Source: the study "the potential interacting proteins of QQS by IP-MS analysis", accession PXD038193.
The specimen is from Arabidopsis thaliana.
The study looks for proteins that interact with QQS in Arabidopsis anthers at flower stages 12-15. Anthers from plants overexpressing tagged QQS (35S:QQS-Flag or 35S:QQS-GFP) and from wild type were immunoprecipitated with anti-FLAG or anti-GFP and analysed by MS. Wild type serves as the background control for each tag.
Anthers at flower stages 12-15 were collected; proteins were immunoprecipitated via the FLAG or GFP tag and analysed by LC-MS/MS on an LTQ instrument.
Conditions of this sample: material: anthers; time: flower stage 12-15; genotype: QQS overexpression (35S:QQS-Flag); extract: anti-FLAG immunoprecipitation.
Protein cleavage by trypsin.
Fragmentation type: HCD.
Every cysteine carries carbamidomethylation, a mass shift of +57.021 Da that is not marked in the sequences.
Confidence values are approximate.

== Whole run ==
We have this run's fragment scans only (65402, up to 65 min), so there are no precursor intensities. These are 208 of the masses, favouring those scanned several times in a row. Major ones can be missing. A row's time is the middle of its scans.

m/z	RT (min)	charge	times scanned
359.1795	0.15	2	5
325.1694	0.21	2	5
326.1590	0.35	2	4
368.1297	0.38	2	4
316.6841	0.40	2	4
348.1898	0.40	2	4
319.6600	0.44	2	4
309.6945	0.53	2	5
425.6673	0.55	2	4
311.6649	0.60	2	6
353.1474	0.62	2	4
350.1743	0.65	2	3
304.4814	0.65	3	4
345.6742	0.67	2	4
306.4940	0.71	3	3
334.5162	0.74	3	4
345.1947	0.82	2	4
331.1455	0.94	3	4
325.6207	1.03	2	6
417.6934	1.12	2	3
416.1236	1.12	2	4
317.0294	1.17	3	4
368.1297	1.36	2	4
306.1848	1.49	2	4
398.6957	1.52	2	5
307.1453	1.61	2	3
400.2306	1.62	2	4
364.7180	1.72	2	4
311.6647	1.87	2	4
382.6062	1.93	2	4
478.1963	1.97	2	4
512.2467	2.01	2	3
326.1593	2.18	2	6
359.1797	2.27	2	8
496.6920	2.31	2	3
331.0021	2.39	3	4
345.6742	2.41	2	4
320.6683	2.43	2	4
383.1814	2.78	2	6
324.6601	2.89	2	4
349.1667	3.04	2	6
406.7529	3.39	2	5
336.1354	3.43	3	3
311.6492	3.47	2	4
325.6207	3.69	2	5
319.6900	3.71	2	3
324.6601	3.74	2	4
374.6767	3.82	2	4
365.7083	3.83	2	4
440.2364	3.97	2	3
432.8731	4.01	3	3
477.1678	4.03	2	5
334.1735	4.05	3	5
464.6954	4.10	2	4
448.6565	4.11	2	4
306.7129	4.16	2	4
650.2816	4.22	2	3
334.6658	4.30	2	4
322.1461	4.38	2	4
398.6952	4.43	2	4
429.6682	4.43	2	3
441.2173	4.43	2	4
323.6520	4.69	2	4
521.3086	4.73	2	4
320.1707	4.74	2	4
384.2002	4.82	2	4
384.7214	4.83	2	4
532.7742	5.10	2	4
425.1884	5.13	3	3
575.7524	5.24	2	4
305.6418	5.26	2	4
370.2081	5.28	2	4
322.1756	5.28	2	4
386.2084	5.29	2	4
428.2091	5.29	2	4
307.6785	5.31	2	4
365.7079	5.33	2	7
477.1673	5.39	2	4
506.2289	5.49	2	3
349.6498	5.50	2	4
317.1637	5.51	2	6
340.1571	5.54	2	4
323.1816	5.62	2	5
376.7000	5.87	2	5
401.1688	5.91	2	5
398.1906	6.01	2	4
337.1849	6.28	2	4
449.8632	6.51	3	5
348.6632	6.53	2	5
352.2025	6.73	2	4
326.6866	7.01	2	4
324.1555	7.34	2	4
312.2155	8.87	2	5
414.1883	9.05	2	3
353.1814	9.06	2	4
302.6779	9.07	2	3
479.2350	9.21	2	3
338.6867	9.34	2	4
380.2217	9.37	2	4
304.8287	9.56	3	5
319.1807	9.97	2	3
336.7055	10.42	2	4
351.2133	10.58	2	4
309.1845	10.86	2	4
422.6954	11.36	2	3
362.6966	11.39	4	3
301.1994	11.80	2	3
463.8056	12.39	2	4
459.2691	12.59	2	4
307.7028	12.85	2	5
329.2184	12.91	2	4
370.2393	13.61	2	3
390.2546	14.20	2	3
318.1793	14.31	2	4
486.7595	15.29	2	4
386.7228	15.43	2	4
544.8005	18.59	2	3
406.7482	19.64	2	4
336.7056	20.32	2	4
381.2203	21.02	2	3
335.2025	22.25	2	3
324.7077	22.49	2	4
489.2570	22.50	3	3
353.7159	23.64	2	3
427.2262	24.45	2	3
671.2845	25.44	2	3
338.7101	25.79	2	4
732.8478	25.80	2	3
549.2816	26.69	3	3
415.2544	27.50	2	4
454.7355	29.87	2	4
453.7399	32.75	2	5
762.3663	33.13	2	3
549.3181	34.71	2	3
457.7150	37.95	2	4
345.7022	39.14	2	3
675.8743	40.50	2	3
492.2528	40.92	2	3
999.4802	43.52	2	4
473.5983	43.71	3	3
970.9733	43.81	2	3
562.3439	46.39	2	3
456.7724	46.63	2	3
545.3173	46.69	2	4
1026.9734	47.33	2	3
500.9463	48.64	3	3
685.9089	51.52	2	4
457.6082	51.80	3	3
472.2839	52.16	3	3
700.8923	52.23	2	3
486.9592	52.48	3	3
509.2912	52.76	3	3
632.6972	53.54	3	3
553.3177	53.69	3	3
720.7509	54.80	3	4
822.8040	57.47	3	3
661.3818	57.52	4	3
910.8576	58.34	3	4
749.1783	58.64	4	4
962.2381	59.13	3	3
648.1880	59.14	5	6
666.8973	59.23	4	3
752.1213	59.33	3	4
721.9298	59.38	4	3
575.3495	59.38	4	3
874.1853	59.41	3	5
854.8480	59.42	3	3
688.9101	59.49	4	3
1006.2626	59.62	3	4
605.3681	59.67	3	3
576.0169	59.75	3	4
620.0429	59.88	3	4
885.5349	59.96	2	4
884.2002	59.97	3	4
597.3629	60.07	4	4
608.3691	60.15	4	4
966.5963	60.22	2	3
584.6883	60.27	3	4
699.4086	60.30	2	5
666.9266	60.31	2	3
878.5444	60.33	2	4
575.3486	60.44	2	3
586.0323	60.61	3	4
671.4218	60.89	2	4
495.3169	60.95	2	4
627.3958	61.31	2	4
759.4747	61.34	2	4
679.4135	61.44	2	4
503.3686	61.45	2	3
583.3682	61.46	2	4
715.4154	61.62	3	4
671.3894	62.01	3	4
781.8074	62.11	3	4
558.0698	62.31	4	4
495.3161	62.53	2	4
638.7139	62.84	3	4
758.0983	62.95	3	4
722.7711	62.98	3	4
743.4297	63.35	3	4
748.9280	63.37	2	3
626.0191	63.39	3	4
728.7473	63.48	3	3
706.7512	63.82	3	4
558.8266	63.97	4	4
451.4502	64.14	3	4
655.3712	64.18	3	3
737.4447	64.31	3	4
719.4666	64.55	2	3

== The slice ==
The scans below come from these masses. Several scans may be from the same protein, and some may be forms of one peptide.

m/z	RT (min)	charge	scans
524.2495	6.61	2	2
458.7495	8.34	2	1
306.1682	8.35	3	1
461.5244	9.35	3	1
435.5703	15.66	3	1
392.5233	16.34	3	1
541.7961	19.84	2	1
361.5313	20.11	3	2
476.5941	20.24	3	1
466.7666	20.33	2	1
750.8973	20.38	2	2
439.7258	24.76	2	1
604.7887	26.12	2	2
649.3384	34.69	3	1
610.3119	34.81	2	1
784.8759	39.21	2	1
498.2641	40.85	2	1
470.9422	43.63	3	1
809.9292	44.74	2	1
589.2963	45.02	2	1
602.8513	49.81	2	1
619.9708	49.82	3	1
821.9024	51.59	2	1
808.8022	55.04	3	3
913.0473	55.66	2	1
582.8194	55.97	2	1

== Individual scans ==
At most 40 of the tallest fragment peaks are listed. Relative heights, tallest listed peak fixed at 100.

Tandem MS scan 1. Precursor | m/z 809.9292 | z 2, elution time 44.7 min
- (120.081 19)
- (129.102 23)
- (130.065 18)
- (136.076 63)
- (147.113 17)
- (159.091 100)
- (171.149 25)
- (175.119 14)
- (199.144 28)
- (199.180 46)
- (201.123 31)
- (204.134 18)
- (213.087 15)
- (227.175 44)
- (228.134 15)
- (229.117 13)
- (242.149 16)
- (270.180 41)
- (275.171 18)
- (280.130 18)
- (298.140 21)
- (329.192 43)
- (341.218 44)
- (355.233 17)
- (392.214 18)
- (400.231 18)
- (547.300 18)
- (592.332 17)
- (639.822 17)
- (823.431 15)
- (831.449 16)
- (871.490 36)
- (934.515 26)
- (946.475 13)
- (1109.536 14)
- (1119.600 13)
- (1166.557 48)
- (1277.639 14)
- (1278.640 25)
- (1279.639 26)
Assignments: imm F (120.081) | y1-H2O (129.102) | y1 (147.113) | a2 (199.180) | y2 (204.134) | b2 (227.175) | y3 (275.171) | b3 (341.218) | y9 (823.431) | y13 (1277.639) | y13 M+1 (1278.640) | y13 M+2 (1279.639)
Sequence: LLNPDLEGSGSLFAGK picked at isotope +1
ID confidence: 0.90

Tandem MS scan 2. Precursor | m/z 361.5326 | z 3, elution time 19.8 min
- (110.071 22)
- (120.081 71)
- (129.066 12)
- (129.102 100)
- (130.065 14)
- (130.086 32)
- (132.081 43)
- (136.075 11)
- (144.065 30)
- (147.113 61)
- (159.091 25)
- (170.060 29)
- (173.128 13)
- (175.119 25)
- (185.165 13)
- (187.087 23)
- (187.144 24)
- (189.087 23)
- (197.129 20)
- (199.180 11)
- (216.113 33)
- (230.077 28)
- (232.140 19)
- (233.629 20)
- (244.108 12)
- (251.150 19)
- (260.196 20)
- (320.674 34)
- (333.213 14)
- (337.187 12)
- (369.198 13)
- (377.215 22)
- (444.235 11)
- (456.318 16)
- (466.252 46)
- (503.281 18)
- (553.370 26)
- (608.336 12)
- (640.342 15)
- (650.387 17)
Assignments: imm H (110.071) | y1-H2O (129.102) | y1-NH3 (130.086) | y1 (147.113) | y3-NH3++ (187.087) | a2 (189.087) | y5++ (320.674) | y6++ (377.215) | y4 (503.281) | y5 (640.342)
Sequence: DTILHIQDK
ID confidence: 0.98
From: Phosphoethanolamine N-methyltransferase 2 (NMT2, Q944H0) (or a close relative)

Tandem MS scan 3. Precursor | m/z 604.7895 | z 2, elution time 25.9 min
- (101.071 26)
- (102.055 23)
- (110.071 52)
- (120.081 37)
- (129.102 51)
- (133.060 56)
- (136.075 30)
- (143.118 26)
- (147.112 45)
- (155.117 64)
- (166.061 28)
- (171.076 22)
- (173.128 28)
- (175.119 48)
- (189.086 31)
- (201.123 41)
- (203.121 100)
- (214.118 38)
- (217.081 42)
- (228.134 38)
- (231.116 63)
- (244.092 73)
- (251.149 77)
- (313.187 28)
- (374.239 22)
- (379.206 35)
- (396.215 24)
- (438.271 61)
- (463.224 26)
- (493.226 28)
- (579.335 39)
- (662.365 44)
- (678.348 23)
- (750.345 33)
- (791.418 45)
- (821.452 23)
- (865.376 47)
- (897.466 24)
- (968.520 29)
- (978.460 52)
Assignments: y1 (175.119) | a2 (203.121) | b2 (231.116) | y4 (463.224) | y6 (750.345) | y7 (865.376) | y8 (978.460)
Sequence: VMIDTWSSNR
ID confidence: 0.99
From: At5g45170 (At5g45170, Q6NMA9)

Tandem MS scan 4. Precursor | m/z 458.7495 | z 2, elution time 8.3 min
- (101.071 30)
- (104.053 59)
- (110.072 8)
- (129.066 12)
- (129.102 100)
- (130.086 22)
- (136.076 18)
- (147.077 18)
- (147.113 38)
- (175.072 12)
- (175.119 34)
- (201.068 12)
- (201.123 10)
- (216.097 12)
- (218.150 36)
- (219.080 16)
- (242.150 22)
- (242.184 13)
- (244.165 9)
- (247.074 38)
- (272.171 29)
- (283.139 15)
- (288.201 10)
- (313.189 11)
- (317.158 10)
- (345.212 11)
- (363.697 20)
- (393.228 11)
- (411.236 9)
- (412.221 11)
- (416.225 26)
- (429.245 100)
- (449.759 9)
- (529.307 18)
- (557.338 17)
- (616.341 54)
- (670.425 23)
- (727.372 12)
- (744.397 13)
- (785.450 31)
Assignments: imm Q (101.071) | imm M (104.053) | y1-H2O (129.102) | y1-NH3 (130.086) | y1 (147.113) | a2 (219.080) | b2 (247.074) | int(PGQ) (283.139) | y7++ (393.228) | y4-H2O (411.236) | y4-NH3 (412.221) | y4 (429.245) | y5 (557.338) | y6 (670.425) | y7 (785.450)
Sequence: MDLKPGQK
ID confidence: 0.99
From: Phosphoethanolamine N-methyltransferase 2 (NMT2, Q944H0)

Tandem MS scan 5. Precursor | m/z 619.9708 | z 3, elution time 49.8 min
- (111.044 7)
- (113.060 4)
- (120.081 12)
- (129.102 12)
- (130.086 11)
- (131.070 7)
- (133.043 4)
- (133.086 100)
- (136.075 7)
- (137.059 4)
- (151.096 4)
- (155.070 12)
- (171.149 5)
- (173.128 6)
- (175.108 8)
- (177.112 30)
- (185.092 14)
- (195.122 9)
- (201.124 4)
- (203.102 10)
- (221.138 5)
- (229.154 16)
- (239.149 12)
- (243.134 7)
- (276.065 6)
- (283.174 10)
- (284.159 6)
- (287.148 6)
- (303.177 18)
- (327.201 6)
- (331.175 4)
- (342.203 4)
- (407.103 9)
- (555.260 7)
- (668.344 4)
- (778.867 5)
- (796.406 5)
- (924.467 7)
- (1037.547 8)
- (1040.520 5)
Assignments: imm C(cam) (133.043) | a2 (175.108) | b2-H2O (185.092) | b2 (203.102) | b3-H2O (284.159) | y2 (303.177) | int(CDM) (407.103) | y4 (555.260) | y5 (668.344) | y12++ (778.867) | y6 (796.406) | y7 (924.467) | y8 (1037.547)
Sequence: TTVCDMIIQQLHDQR
ID confidence: 0.99
From: Uridine kinase-like protein 4 (UKL4, O65583)

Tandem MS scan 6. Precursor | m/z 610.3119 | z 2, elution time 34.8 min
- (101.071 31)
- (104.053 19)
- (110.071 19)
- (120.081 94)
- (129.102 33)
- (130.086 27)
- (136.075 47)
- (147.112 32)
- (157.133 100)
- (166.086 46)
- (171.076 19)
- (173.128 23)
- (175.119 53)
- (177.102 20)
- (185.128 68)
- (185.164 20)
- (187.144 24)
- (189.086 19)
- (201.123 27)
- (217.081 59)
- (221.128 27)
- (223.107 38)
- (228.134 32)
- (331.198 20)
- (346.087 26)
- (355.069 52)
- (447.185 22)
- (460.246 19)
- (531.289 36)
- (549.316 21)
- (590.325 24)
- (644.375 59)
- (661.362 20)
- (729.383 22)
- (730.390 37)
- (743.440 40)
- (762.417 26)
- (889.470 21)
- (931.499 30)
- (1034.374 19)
Assignments: imm M (104.053) | y1 (175.119) | a2 (189.086) | b2 (217.081) | y4 (460.246) | y5 (531.289) | y6 (644.375) | y7 (743.440) | y9 (931.499)
Sequence: TDAGMVLAIGDR picked at isotope +1
ID confidence: 0.99
From: Glycine--tRNA ligase, chloroplastic/mitochondrial 2 (EDD1, Q8L785)

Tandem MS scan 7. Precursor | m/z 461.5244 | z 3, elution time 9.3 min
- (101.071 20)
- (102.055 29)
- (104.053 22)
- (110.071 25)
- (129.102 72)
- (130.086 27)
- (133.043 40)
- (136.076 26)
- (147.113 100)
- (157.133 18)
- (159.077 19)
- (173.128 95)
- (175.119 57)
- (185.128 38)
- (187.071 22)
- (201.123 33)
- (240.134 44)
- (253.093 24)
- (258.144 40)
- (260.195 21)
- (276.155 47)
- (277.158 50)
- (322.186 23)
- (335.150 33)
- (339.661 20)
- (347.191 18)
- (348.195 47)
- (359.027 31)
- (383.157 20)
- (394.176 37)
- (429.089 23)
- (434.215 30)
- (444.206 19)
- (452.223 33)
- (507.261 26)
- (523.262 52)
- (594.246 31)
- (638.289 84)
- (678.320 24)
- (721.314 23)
Assignments: imm H (110.071) | imm C(cam) (133.043) | imm Y (136.076) | y1 (175.119) | b2 (253.093) | y2 (335.150) | y3 (434.215) | y4 (594.246)
Sequence: DHNYGTTCVCR
ID confidence: 0.99
From: hypothetical protein (At4g21110, A0A384L3G1)

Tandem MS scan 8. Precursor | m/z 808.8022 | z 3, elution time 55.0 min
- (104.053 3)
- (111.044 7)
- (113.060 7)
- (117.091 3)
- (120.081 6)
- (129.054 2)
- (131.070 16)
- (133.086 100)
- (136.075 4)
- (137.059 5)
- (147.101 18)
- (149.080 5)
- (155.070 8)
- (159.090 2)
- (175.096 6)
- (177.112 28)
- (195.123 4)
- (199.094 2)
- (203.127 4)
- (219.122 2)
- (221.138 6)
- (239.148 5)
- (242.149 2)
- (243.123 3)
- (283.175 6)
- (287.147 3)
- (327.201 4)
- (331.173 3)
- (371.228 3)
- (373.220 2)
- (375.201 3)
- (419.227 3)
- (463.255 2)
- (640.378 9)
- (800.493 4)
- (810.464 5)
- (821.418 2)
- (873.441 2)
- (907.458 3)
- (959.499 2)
Assignments: none
Sequence: none found

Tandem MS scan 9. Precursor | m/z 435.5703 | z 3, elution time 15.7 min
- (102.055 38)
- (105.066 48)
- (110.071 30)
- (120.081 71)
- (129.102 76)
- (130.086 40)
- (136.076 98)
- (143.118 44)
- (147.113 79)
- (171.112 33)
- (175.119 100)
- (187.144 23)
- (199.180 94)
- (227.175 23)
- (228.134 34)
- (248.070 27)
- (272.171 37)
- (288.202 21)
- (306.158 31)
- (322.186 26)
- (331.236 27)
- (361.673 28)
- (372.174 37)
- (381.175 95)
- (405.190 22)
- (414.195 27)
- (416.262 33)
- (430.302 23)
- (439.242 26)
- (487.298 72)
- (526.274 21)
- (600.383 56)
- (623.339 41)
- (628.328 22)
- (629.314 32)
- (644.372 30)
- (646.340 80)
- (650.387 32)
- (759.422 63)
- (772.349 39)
Assignments: imm E (102.055) | y1-H2O (129.102) | y1-NH3 (130.086) | imm Y (136.076) | y1 (147.113) | y3 (331.236) | y4 (430.302) | b5 (439.242) | b6 (526.274) | y6 (650.387)
Sequence: RPGAGSEGYVALK
ID confidence: 0.99
From: 3-phosphoinositide-dependent protein kinase 1 (PDPK1, Q9XF67)

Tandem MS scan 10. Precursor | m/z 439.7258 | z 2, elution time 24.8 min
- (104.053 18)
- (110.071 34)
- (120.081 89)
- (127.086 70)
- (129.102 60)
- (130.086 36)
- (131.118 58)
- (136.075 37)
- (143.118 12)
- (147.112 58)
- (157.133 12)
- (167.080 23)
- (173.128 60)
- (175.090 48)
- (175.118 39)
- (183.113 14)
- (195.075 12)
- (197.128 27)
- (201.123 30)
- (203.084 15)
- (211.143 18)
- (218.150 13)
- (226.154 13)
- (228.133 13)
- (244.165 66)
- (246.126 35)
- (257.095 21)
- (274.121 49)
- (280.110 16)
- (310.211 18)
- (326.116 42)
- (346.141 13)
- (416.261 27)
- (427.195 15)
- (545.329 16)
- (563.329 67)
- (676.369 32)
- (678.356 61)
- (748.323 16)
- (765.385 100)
Assignments: imm M (104.053) | y1-H2O (129.102) | y1-NH3 (130.086) | y1 (147.112) | a2 (175.090) | y2-NH3 (201.123) | b2 (203.084) | y2 (218.150) | y5 (545.329) | y6 (676.369)
Sequence: AMMVDLAK
ID confidence: 0.99
From: Probable enoyl-CoA hydratase 1, peroxisomal (ECHIA, Q6NL24)

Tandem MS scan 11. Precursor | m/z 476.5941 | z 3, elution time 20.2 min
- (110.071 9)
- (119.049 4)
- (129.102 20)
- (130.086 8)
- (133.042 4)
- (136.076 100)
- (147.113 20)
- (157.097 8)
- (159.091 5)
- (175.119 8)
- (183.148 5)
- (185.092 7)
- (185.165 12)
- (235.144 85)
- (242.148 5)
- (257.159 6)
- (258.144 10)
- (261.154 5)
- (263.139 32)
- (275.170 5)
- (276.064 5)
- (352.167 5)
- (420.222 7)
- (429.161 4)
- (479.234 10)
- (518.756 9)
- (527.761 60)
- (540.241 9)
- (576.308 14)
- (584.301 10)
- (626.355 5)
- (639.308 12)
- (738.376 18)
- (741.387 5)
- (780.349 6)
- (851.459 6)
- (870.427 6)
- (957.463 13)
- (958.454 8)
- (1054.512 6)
Assignments: none
Sequence: no peptide assigned

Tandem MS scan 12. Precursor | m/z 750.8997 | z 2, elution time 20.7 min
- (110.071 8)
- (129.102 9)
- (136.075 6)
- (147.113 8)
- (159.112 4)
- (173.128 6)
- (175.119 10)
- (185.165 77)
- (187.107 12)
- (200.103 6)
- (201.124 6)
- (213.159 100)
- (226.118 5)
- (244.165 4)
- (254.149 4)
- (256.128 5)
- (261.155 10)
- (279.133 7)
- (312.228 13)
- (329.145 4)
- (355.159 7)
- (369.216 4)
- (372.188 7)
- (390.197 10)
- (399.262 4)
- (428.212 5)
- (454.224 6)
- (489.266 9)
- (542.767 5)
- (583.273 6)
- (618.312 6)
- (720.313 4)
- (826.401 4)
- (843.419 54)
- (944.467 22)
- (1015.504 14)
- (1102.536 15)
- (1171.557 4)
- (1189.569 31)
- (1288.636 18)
Assignments: y1-H2O (129.102) | y1 (147.113) | int(VS-CO) (159.112) | a2 (185.165) | int(VS) (187.107) | b2 (213.159) | int(PQ) (226.118) | y2 (261.155) | b3 (312.228) | int(PQE) (355.159) | y3-H2O (372.188) | y3 (390.197) | b4 (399.262) | y4 (489.266) | y10-H2O++ (542.767) | int(PQEVE) (583.273) | y5 (618.312) | y7-NH3 (826.401) | y7 (843.419) | y8 (944.467) | y9 (1015.504) | y10 (1102.536) | y11-H2O (1171.557) | y11 (1189.569) | y12 (1288.636)
Sequence: LVVSSATPQEVENK
ID confidence: 0.99
From: Transmembrane 9 superfamily member 9 (TMN9, Q9C5N2)

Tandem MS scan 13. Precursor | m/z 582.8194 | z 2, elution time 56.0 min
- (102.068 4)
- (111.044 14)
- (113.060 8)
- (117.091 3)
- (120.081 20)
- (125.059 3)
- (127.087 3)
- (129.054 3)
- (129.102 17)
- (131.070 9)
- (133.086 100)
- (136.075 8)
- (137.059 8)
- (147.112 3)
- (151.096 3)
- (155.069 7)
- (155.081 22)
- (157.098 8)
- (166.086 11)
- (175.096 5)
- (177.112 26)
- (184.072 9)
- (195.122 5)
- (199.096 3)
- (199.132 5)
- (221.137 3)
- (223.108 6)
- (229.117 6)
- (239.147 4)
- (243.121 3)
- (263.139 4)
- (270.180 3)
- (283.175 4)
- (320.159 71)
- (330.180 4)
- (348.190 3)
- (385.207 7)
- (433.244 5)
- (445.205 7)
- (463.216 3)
Assignments: imm F (120.081) | a2 (129.102) | b2 (157.098) | y1 (166.086) | y2 (223.108) | b3 (270.180) | y3 (320.159) | int(LSF-H2O) (330.180) | int(LSF) (348.190) | b4 (385.207) | y4 (433.244) | int(DLSF) (463.216)
Sequence: GVIDLSFLPGF
ID confidence: 0.99
From: Glycine--tRNA ligase, chloroplastic/mitochondrial 2 (EDD1, Q8L785)

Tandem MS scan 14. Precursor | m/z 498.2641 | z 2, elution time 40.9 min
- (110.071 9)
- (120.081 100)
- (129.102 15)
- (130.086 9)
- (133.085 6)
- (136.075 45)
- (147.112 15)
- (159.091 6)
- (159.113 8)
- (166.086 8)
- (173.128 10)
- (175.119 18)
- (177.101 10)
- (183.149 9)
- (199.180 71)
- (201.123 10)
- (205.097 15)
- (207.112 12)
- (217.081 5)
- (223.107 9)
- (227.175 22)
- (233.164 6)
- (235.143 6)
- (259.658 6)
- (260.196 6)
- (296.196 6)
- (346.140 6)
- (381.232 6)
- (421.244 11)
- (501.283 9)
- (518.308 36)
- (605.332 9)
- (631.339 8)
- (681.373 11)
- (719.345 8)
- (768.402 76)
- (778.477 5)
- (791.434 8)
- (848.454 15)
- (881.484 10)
Assignments: imm F (120.081) | y1-H2O (129.102) | y1-NH3 (130.086) | y1 (147.112) | a2 (177.101) | b2 (205.097) | y2 (260.196) | int(VMD) (346.140) | y5 (605.332) | y7 (791.434) | y8 (848.454)
Sequence: FGSVMDVLK
ID confidence: 0.99
From: Threonine synthase 2, chloroplastic (TS2, Q9SSP5)

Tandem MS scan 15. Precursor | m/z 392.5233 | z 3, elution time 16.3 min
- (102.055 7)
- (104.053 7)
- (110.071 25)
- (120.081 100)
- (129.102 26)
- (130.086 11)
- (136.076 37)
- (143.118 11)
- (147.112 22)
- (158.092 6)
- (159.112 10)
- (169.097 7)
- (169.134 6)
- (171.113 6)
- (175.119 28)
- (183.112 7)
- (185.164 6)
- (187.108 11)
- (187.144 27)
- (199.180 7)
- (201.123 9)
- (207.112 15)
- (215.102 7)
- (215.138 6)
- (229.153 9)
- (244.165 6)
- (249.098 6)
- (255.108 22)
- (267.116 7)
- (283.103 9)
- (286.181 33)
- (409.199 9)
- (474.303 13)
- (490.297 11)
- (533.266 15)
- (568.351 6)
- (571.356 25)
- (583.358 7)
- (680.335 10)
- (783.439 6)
Assignments: imm E (102.055) | imm H (110.071) | imm F (120.081) | y1-NH3 (158.092) | y1 (175.119) | y7++ (409.199) | y5 (533.266) | y6 (680.335)
Sequence: FPNHFSEAAR
ID confidence: 0.90
From: 3-phosphoinositide-dependent protein kinase 1 (PDPK1, Q9XF67) (or a close relative)

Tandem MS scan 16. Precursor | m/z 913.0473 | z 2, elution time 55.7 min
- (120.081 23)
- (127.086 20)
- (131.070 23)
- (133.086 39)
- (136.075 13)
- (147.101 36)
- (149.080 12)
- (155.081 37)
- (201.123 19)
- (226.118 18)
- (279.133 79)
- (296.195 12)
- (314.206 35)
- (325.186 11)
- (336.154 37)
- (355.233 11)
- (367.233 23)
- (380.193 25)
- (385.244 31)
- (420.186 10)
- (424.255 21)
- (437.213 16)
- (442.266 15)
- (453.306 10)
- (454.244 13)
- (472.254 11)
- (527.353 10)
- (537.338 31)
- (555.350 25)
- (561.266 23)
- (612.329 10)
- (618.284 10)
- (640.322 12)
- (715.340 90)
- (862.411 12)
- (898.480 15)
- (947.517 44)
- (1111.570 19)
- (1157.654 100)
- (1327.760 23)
Assignments: imm Y (136.075) | b2 (201.123) | b3-H2O (296.195) | b3 (314.206) | int(QLL) (355.233) | b4-H2O (367.233) | b4 (385.244) | a6 (527.353) | b6-H2O (537.338) | b6 (555.350) | y8 (947.517) | y10 (1157.654) | y12 (1327.760)
Sequence: SLLALGLPIPAYDQLLK
ID confidence: 0.90
From: Glycine--tRNA ligase, chloroplastic/mitochondrial 2 (EDD1, Q8L785)

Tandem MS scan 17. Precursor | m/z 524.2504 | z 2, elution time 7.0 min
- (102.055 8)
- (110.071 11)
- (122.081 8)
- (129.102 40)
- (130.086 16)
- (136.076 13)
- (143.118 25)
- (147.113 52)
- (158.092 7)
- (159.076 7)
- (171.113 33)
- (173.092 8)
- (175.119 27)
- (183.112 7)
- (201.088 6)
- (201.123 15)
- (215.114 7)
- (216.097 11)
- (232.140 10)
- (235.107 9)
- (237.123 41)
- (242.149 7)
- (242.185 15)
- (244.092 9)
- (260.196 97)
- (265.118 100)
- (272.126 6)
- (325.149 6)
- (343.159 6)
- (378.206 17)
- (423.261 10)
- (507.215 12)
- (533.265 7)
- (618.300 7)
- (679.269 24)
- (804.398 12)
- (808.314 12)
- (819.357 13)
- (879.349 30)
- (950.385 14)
Assignments: imm E (102.055) | imm H (110.071) | y1-H2O (129.102) | y1-NH3 (130.086) | imm Y (136.076) | y1 (147.113) | a2 (216.097) | b2 (244.092) | y5 (618.300) | y7 (804.398)
Sequence: NESVNGHYK
ID confidence: 0.90
From: Phosphoethanolamine N-methyltransferase 2 (NMT2, Q944H0)
Probably co-isolated: VAAEGDECAK, charge 2, m/z 525.23; its peaks: b2 (171.113) | b3 (242.149) | y6 (679.269) | y7 (808.314) | y8 (879.349) | y9 (950.385)

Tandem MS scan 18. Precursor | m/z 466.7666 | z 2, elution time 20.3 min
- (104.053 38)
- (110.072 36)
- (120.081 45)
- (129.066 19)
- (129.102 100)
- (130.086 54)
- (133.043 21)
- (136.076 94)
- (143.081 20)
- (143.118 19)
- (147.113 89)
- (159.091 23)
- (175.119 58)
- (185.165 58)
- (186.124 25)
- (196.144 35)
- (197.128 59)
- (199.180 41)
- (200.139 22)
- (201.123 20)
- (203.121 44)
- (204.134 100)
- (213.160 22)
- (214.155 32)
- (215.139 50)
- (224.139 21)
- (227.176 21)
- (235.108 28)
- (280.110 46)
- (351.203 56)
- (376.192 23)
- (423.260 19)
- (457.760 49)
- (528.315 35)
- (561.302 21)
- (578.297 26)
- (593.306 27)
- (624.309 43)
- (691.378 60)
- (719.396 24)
Assignments: y1-H2O (129.102) | y1-NH3 (130.086) | imm Y (136.076) | y1 (147.113) | a2 (214.155) | b2-H2O (224.139) | prec-H2O++ (457.760) | y6 (528.315) | y7 (691.378)
Sequence: QLYGGLGPK
ID confidence: 0.90
From: Beta-D-xylosidase 3 (BXL3, Q9LXD6)

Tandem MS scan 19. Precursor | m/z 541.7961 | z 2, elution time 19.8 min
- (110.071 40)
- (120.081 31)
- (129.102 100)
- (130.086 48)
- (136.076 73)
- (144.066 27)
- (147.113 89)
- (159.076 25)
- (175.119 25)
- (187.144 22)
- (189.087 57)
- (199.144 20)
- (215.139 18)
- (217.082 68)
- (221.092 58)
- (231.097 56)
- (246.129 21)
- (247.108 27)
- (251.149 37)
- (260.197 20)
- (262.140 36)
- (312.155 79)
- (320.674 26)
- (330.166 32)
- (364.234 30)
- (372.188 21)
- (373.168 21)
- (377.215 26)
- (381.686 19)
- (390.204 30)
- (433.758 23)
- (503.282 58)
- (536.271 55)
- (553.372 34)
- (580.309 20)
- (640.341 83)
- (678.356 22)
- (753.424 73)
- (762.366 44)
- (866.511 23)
The same neutral mass as scan 2, at another charge and at about the same time. Shared peaks include that scan's y1, y4, y5, y5++ and y6++.
Assignments: imm H (110.071) | y1-H2O (129.102) | y1-NH3 (130.086) | y1 (147.113) | int(TI-CO) (187.144) | a2 (189.087) | int(TI) (215.139) | b2 (217.082) | int(LH) (251.149) | y2 (262.140) | b3-H2O (312.155) | y5++ (320.674) | b3 (330.166) | int(ILH) (364.234) | y3-H2O (372.188) | y3-NH3 (373.168) | y6++ (377.215) | y7++ (433.758) | y4 (503.282) | b5 (580.309) | y5 (640.341) | y6 (753.424) | y7 (866.511)
Sequence: DTILHIQDK
ID confidence: 0.99
From: Phosphoethanolamine N-methyltransferase 2 (NMT2, Q944H0) (or a close relative)

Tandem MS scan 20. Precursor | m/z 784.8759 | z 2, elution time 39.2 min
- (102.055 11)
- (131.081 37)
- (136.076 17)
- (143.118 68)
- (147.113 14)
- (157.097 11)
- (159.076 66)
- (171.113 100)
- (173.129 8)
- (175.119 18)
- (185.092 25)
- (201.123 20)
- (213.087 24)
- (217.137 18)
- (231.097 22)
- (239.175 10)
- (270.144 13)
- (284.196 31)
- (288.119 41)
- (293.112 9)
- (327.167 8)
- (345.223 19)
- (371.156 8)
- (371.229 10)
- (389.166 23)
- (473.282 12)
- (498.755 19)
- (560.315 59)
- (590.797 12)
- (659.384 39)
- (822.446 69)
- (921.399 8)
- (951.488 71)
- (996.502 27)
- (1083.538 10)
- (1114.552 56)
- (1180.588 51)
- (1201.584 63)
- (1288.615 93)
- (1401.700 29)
Assignments: imm E (102.055) | a2 (131.081) | imm Y (136.076) | y1 (147.113) | b2 (159.076) | b3 (288.119) | b4-H2O (371.156) | b4 (389.166) | y8++ (498.755) | y10++ (590.797) | y8 (996.502) | y9 (1083.538) | y10 (1180.588)
Sequence: SAETPSPEFAEYIK
ID confidence: 0.90
From: Phosphoethanolamine N-methyltransferase 2 (NMT2, Q944H0)

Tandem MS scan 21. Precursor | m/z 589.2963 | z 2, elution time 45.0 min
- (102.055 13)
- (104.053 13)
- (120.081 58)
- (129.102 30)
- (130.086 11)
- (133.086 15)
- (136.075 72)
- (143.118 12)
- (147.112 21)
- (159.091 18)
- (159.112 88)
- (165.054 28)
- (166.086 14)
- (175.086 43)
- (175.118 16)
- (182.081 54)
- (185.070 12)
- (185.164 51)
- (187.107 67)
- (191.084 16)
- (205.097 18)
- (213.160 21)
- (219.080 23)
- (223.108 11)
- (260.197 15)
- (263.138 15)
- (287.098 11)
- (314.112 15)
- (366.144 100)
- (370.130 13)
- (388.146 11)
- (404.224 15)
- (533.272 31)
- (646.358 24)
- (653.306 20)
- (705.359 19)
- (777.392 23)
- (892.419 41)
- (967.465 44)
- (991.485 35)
Assignments: imm E (102.055) | imm M (104.053) | a2 (159.112) | y1 (175.118) | b2 (187.107) | y4 (404.224) | y5 (533.272) | y7 (777.392) | y8 (892.419) | y9 (991.485)
Sequence: SVVDMIEAASR
ID confidence: 0.99
From: Uridine kinase-like protein 4 (UKL4, O65583)

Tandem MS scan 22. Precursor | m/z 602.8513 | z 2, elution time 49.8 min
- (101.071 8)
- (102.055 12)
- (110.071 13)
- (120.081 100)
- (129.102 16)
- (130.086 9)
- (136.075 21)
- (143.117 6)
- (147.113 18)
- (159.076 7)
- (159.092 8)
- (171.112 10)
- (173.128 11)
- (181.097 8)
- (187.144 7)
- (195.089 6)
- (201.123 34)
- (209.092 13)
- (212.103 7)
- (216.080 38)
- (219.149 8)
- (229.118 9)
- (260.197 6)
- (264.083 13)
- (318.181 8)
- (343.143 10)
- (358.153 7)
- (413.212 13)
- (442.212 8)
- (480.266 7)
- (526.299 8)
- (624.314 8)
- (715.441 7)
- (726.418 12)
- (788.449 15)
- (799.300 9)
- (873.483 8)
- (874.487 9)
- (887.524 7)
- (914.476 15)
Assignments: imm F (120.081) | y1-H2O (129.102) | y1-NH3 (130.086) | a2 (143.117) | y1 (147.113) | b2 (171.112) | b3 (318.181) | y8 (788.449) | y9 (887.524)
Sequence: LGFVDVVVAASK
ID confidence: 0.90
From: Flavonoid 3'-monooxygenase (CYP75B1, Q9SD85)

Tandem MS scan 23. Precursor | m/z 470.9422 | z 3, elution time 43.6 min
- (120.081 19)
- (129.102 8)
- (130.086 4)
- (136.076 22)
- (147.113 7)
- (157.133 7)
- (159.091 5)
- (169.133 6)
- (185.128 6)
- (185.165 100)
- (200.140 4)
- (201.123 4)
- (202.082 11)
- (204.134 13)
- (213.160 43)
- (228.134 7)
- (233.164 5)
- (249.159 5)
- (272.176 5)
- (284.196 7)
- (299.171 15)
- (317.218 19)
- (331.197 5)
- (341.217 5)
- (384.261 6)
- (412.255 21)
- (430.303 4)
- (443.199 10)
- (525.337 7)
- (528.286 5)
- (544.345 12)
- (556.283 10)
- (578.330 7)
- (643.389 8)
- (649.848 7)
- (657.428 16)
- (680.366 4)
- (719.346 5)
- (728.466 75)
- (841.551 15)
Assignments: imm F (120.081) | y1-H2O (129.102) | y1-NH3 (130.086) | y1 (147.113) | b2 (202.082)
Sequence: SNIPVFLVGHVTK
ID confidence: 0.45
Other contenders: LLFGLEGHAVLNK 0.10; other 0.45
From: DNA repair protein RadA-like protein (ATRADA, F4K8X8), if the peptide is right
Probably co-isolated: VLAINILGK, charge 2, m/z 470.81; its peaks: y2 (204.134) | b2 (213.160) | b3 (284.196) | y3 (317.218) | y4 (430.303) | y5 (544.345) | y6 (657.428) | y7 (728.466) | y8 (841.551)

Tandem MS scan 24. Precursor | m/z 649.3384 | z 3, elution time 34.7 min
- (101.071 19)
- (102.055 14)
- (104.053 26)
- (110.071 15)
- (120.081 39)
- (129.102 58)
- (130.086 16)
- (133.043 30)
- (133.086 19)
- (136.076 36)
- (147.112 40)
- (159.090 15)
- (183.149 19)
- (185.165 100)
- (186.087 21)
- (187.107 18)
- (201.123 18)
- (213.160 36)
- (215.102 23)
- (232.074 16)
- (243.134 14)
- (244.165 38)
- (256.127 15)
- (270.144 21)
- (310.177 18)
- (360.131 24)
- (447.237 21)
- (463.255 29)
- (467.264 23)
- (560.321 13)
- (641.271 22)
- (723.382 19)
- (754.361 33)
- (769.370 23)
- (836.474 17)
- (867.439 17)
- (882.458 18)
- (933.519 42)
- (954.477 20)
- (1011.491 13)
Assignments: imm Q (101.071) | imm H (110.071) | y1-H2O (129.102) | y1-NH3 (130.086) | imm C(cam) (133.043) | imm Y (136.076) | y1 (147.112) | a2 (185.165) | int(AN) (186.087) | b2 (213.160) | int(CA) (232.074) | y2 (310.177) | y3 (447.237) | y7++ (467.264) | y4 (560.321) | y5 (723.382) | y6 (836.474) | y15++ (867.439) | y7 (933.519)
Sequence: LVCAQAANANPLYLHYK
ID confidence: 0.99
From: Threonine synthase 2, chloroplastic (TS2, Q9SSP5)

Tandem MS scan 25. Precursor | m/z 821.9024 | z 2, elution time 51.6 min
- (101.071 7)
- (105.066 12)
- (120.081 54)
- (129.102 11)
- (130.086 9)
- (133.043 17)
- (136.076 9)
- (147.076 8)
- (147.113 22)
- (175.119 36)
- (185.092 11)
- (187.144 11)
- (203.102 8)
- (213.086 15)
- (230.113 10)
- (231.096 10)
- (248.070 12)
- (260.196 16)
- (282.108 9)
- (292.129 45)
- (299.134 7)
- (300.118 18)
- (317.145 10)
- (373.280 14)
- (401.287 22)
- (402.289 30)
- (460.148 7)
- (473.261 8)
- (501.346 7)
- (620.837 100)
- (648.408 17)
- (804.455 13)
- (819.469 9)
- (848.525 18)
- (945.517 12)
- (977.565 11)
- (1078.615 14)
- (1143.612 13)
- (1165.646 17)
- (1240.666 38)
Assignments: imm Q (101.071) | imm F (120.081) | y1-H2O (129.102) | y1-NH3 (130.086) | imm C(cam) (133.043) | y1 (147.113) | a2 (203.102) | b2-H2O (213.086) | b2 (231.096) | y2 (260.196) | b3-H2O (300.118) | y3 (373.280) | b4-H2O (460.148) | y5 (648.408) | y7 (848.525) | y8 (977.565) | y9 (1078.615) | y10 (1165.646)
Sequence: ETSCSTESIFQLLK
ID confidence: 0.99
From: F28C11.8 (Q9LQD2)

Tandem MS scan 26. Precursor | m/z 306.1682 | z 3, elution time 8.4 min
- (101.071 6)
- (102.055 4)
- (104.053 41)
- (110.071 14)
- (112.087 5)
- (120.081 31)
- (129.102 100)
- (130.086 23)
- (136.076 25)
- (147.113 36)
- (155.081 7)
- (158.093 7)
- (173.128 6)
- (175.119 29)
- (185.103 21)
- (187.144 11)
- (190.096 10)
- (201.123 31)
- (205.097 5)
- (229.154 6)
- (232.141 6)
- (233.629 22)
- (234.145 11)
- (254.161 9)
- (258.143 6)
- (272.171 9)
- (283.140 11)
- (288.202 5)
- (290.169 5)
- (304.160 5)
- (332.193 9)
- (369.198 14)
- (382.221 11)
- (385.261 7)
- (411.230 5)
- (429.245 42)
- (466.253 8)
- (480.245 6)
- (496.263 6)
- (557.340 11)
The same neutral mass as scan 4, in a different charge state and at about the same time. Recurring here: scan 4's y1, y4 and y5.
Assignments: imm Q (101.071) | imm M (104.053) | y1-H2O (129.102) | y1-NH3 (130.086) | y1 (147.113) | y2-NH3 (258.143) | int(PGQ) (283.140) | y3 (332.193) | y4 (429.245) | y5 (557.340)
Sequence: MDLKPGQK
ID confidence: 0.99
From: Phosphoethanolamine N-methyltransferase 2 (NMT2, Q944H0)

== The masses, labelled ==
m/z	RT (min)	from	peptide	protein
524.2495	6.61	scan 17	NESVNGHYK	NMT2
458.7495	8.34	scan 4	MDLKPGQK	NMT2
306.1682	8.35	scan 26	MDLKPGQK	NMT2
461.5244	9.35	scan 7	DHNYGTTCVCR	hypothetical protein (A0A384L3G1)
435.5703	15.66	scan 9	RPGAGSEGYVALK	PDPK1
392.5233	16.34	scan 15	FPNHFSEAAR	PDPK1 (or a close relative)
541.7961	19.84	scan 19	DTILHIQDK	NMT2 (or a close relative)
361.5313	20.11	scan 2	DTILHIQDK	NMT2 (or a close relative)
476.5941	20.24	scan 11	unlabelled	-
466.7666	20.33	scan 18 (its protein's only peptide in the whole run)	QLYGGLGPK	BXL3 (rests on one peptide)
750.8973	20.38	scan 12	LVVSSATPQEVENK	TMN9
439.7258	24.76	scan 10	AMMVDLAK	ECHIA
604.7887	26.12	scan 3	VMIDTWSSNR	At5g45170 (Q6NMA9)
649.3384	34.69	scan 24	LVCAQAANANPLYLHYK	TS2
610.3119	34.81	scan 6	TDAGMVLAIGDR picked at isotope +1	EDD1
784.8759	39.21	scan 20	SAETPSPEFAEYIK	NMT2
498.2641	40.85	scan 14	FGSVMDVLK	TS2
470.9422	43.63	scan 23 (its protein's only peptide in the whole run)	SNIPVFLVGHVTK (only a guess)	ATRADA, if the peptide is right (rests on one peptide)
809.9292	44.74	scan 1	LLNPDLEGSGSLFAGK picked at isotope +1	-
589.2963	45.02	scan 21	SVVDMIEAASR	UKL4
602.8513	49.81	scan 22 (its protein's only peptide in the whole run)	LGFVDVVVAASK	CYP75B1 (rests on one peptide)
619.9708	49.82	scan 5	TTVCDMIIQQLHDQR	UKL4
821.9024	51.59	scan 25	ETSCSTESIFQLLK	F28C11.8 (Q9LQD2)
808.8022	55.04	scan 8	unlabelled	-
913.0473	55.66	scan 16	SLLALGLPIPAYDQLLK	EDD1
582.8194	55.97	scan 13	GVIDLSFLPGF	EDD1

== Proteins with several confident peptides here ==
- Scans 2, 4, 17, 19, 20 and 26: 4 peptides of Phosphoethanolamine N-methyltransferase 2 (NMT2, Q944H0). These scans cover residues 91-99, 278-285, 356-364 and 389-402 of its 491 residues. 1 of the peptides could also come from a close relative.
- Scans 5 and 21: 2 peptides of Uridine kinase-like protein 4 (UKL4, O65583). These scans cover residues 5-15 and 63-77 of its 469 residues.
- Scans 6, 13 and 16: 3 peptides of Glycine--tRNA ligase, chloroplastic/mitochondrial 2 (EDD1, Q8L785). These scans cover residues 292-308, 826-837 and 1057-1067 of its 1067 residues.
- Scans 9 and 15: 2 peptides of 3-phosphoinositide-dependent protein kinase 1 (PDPK1, Q9XF67). These scans cover residues 271-280 and 294-306 of its 491 residues. 1 of the peptides could also come from a close relative.
- Scans 14 and 24: 2 peptides of Threonine synthase 2, chloroplastic (TS2, Q9SSP5). These scans cover residues 353-369 and 500-508 of its 516 residues.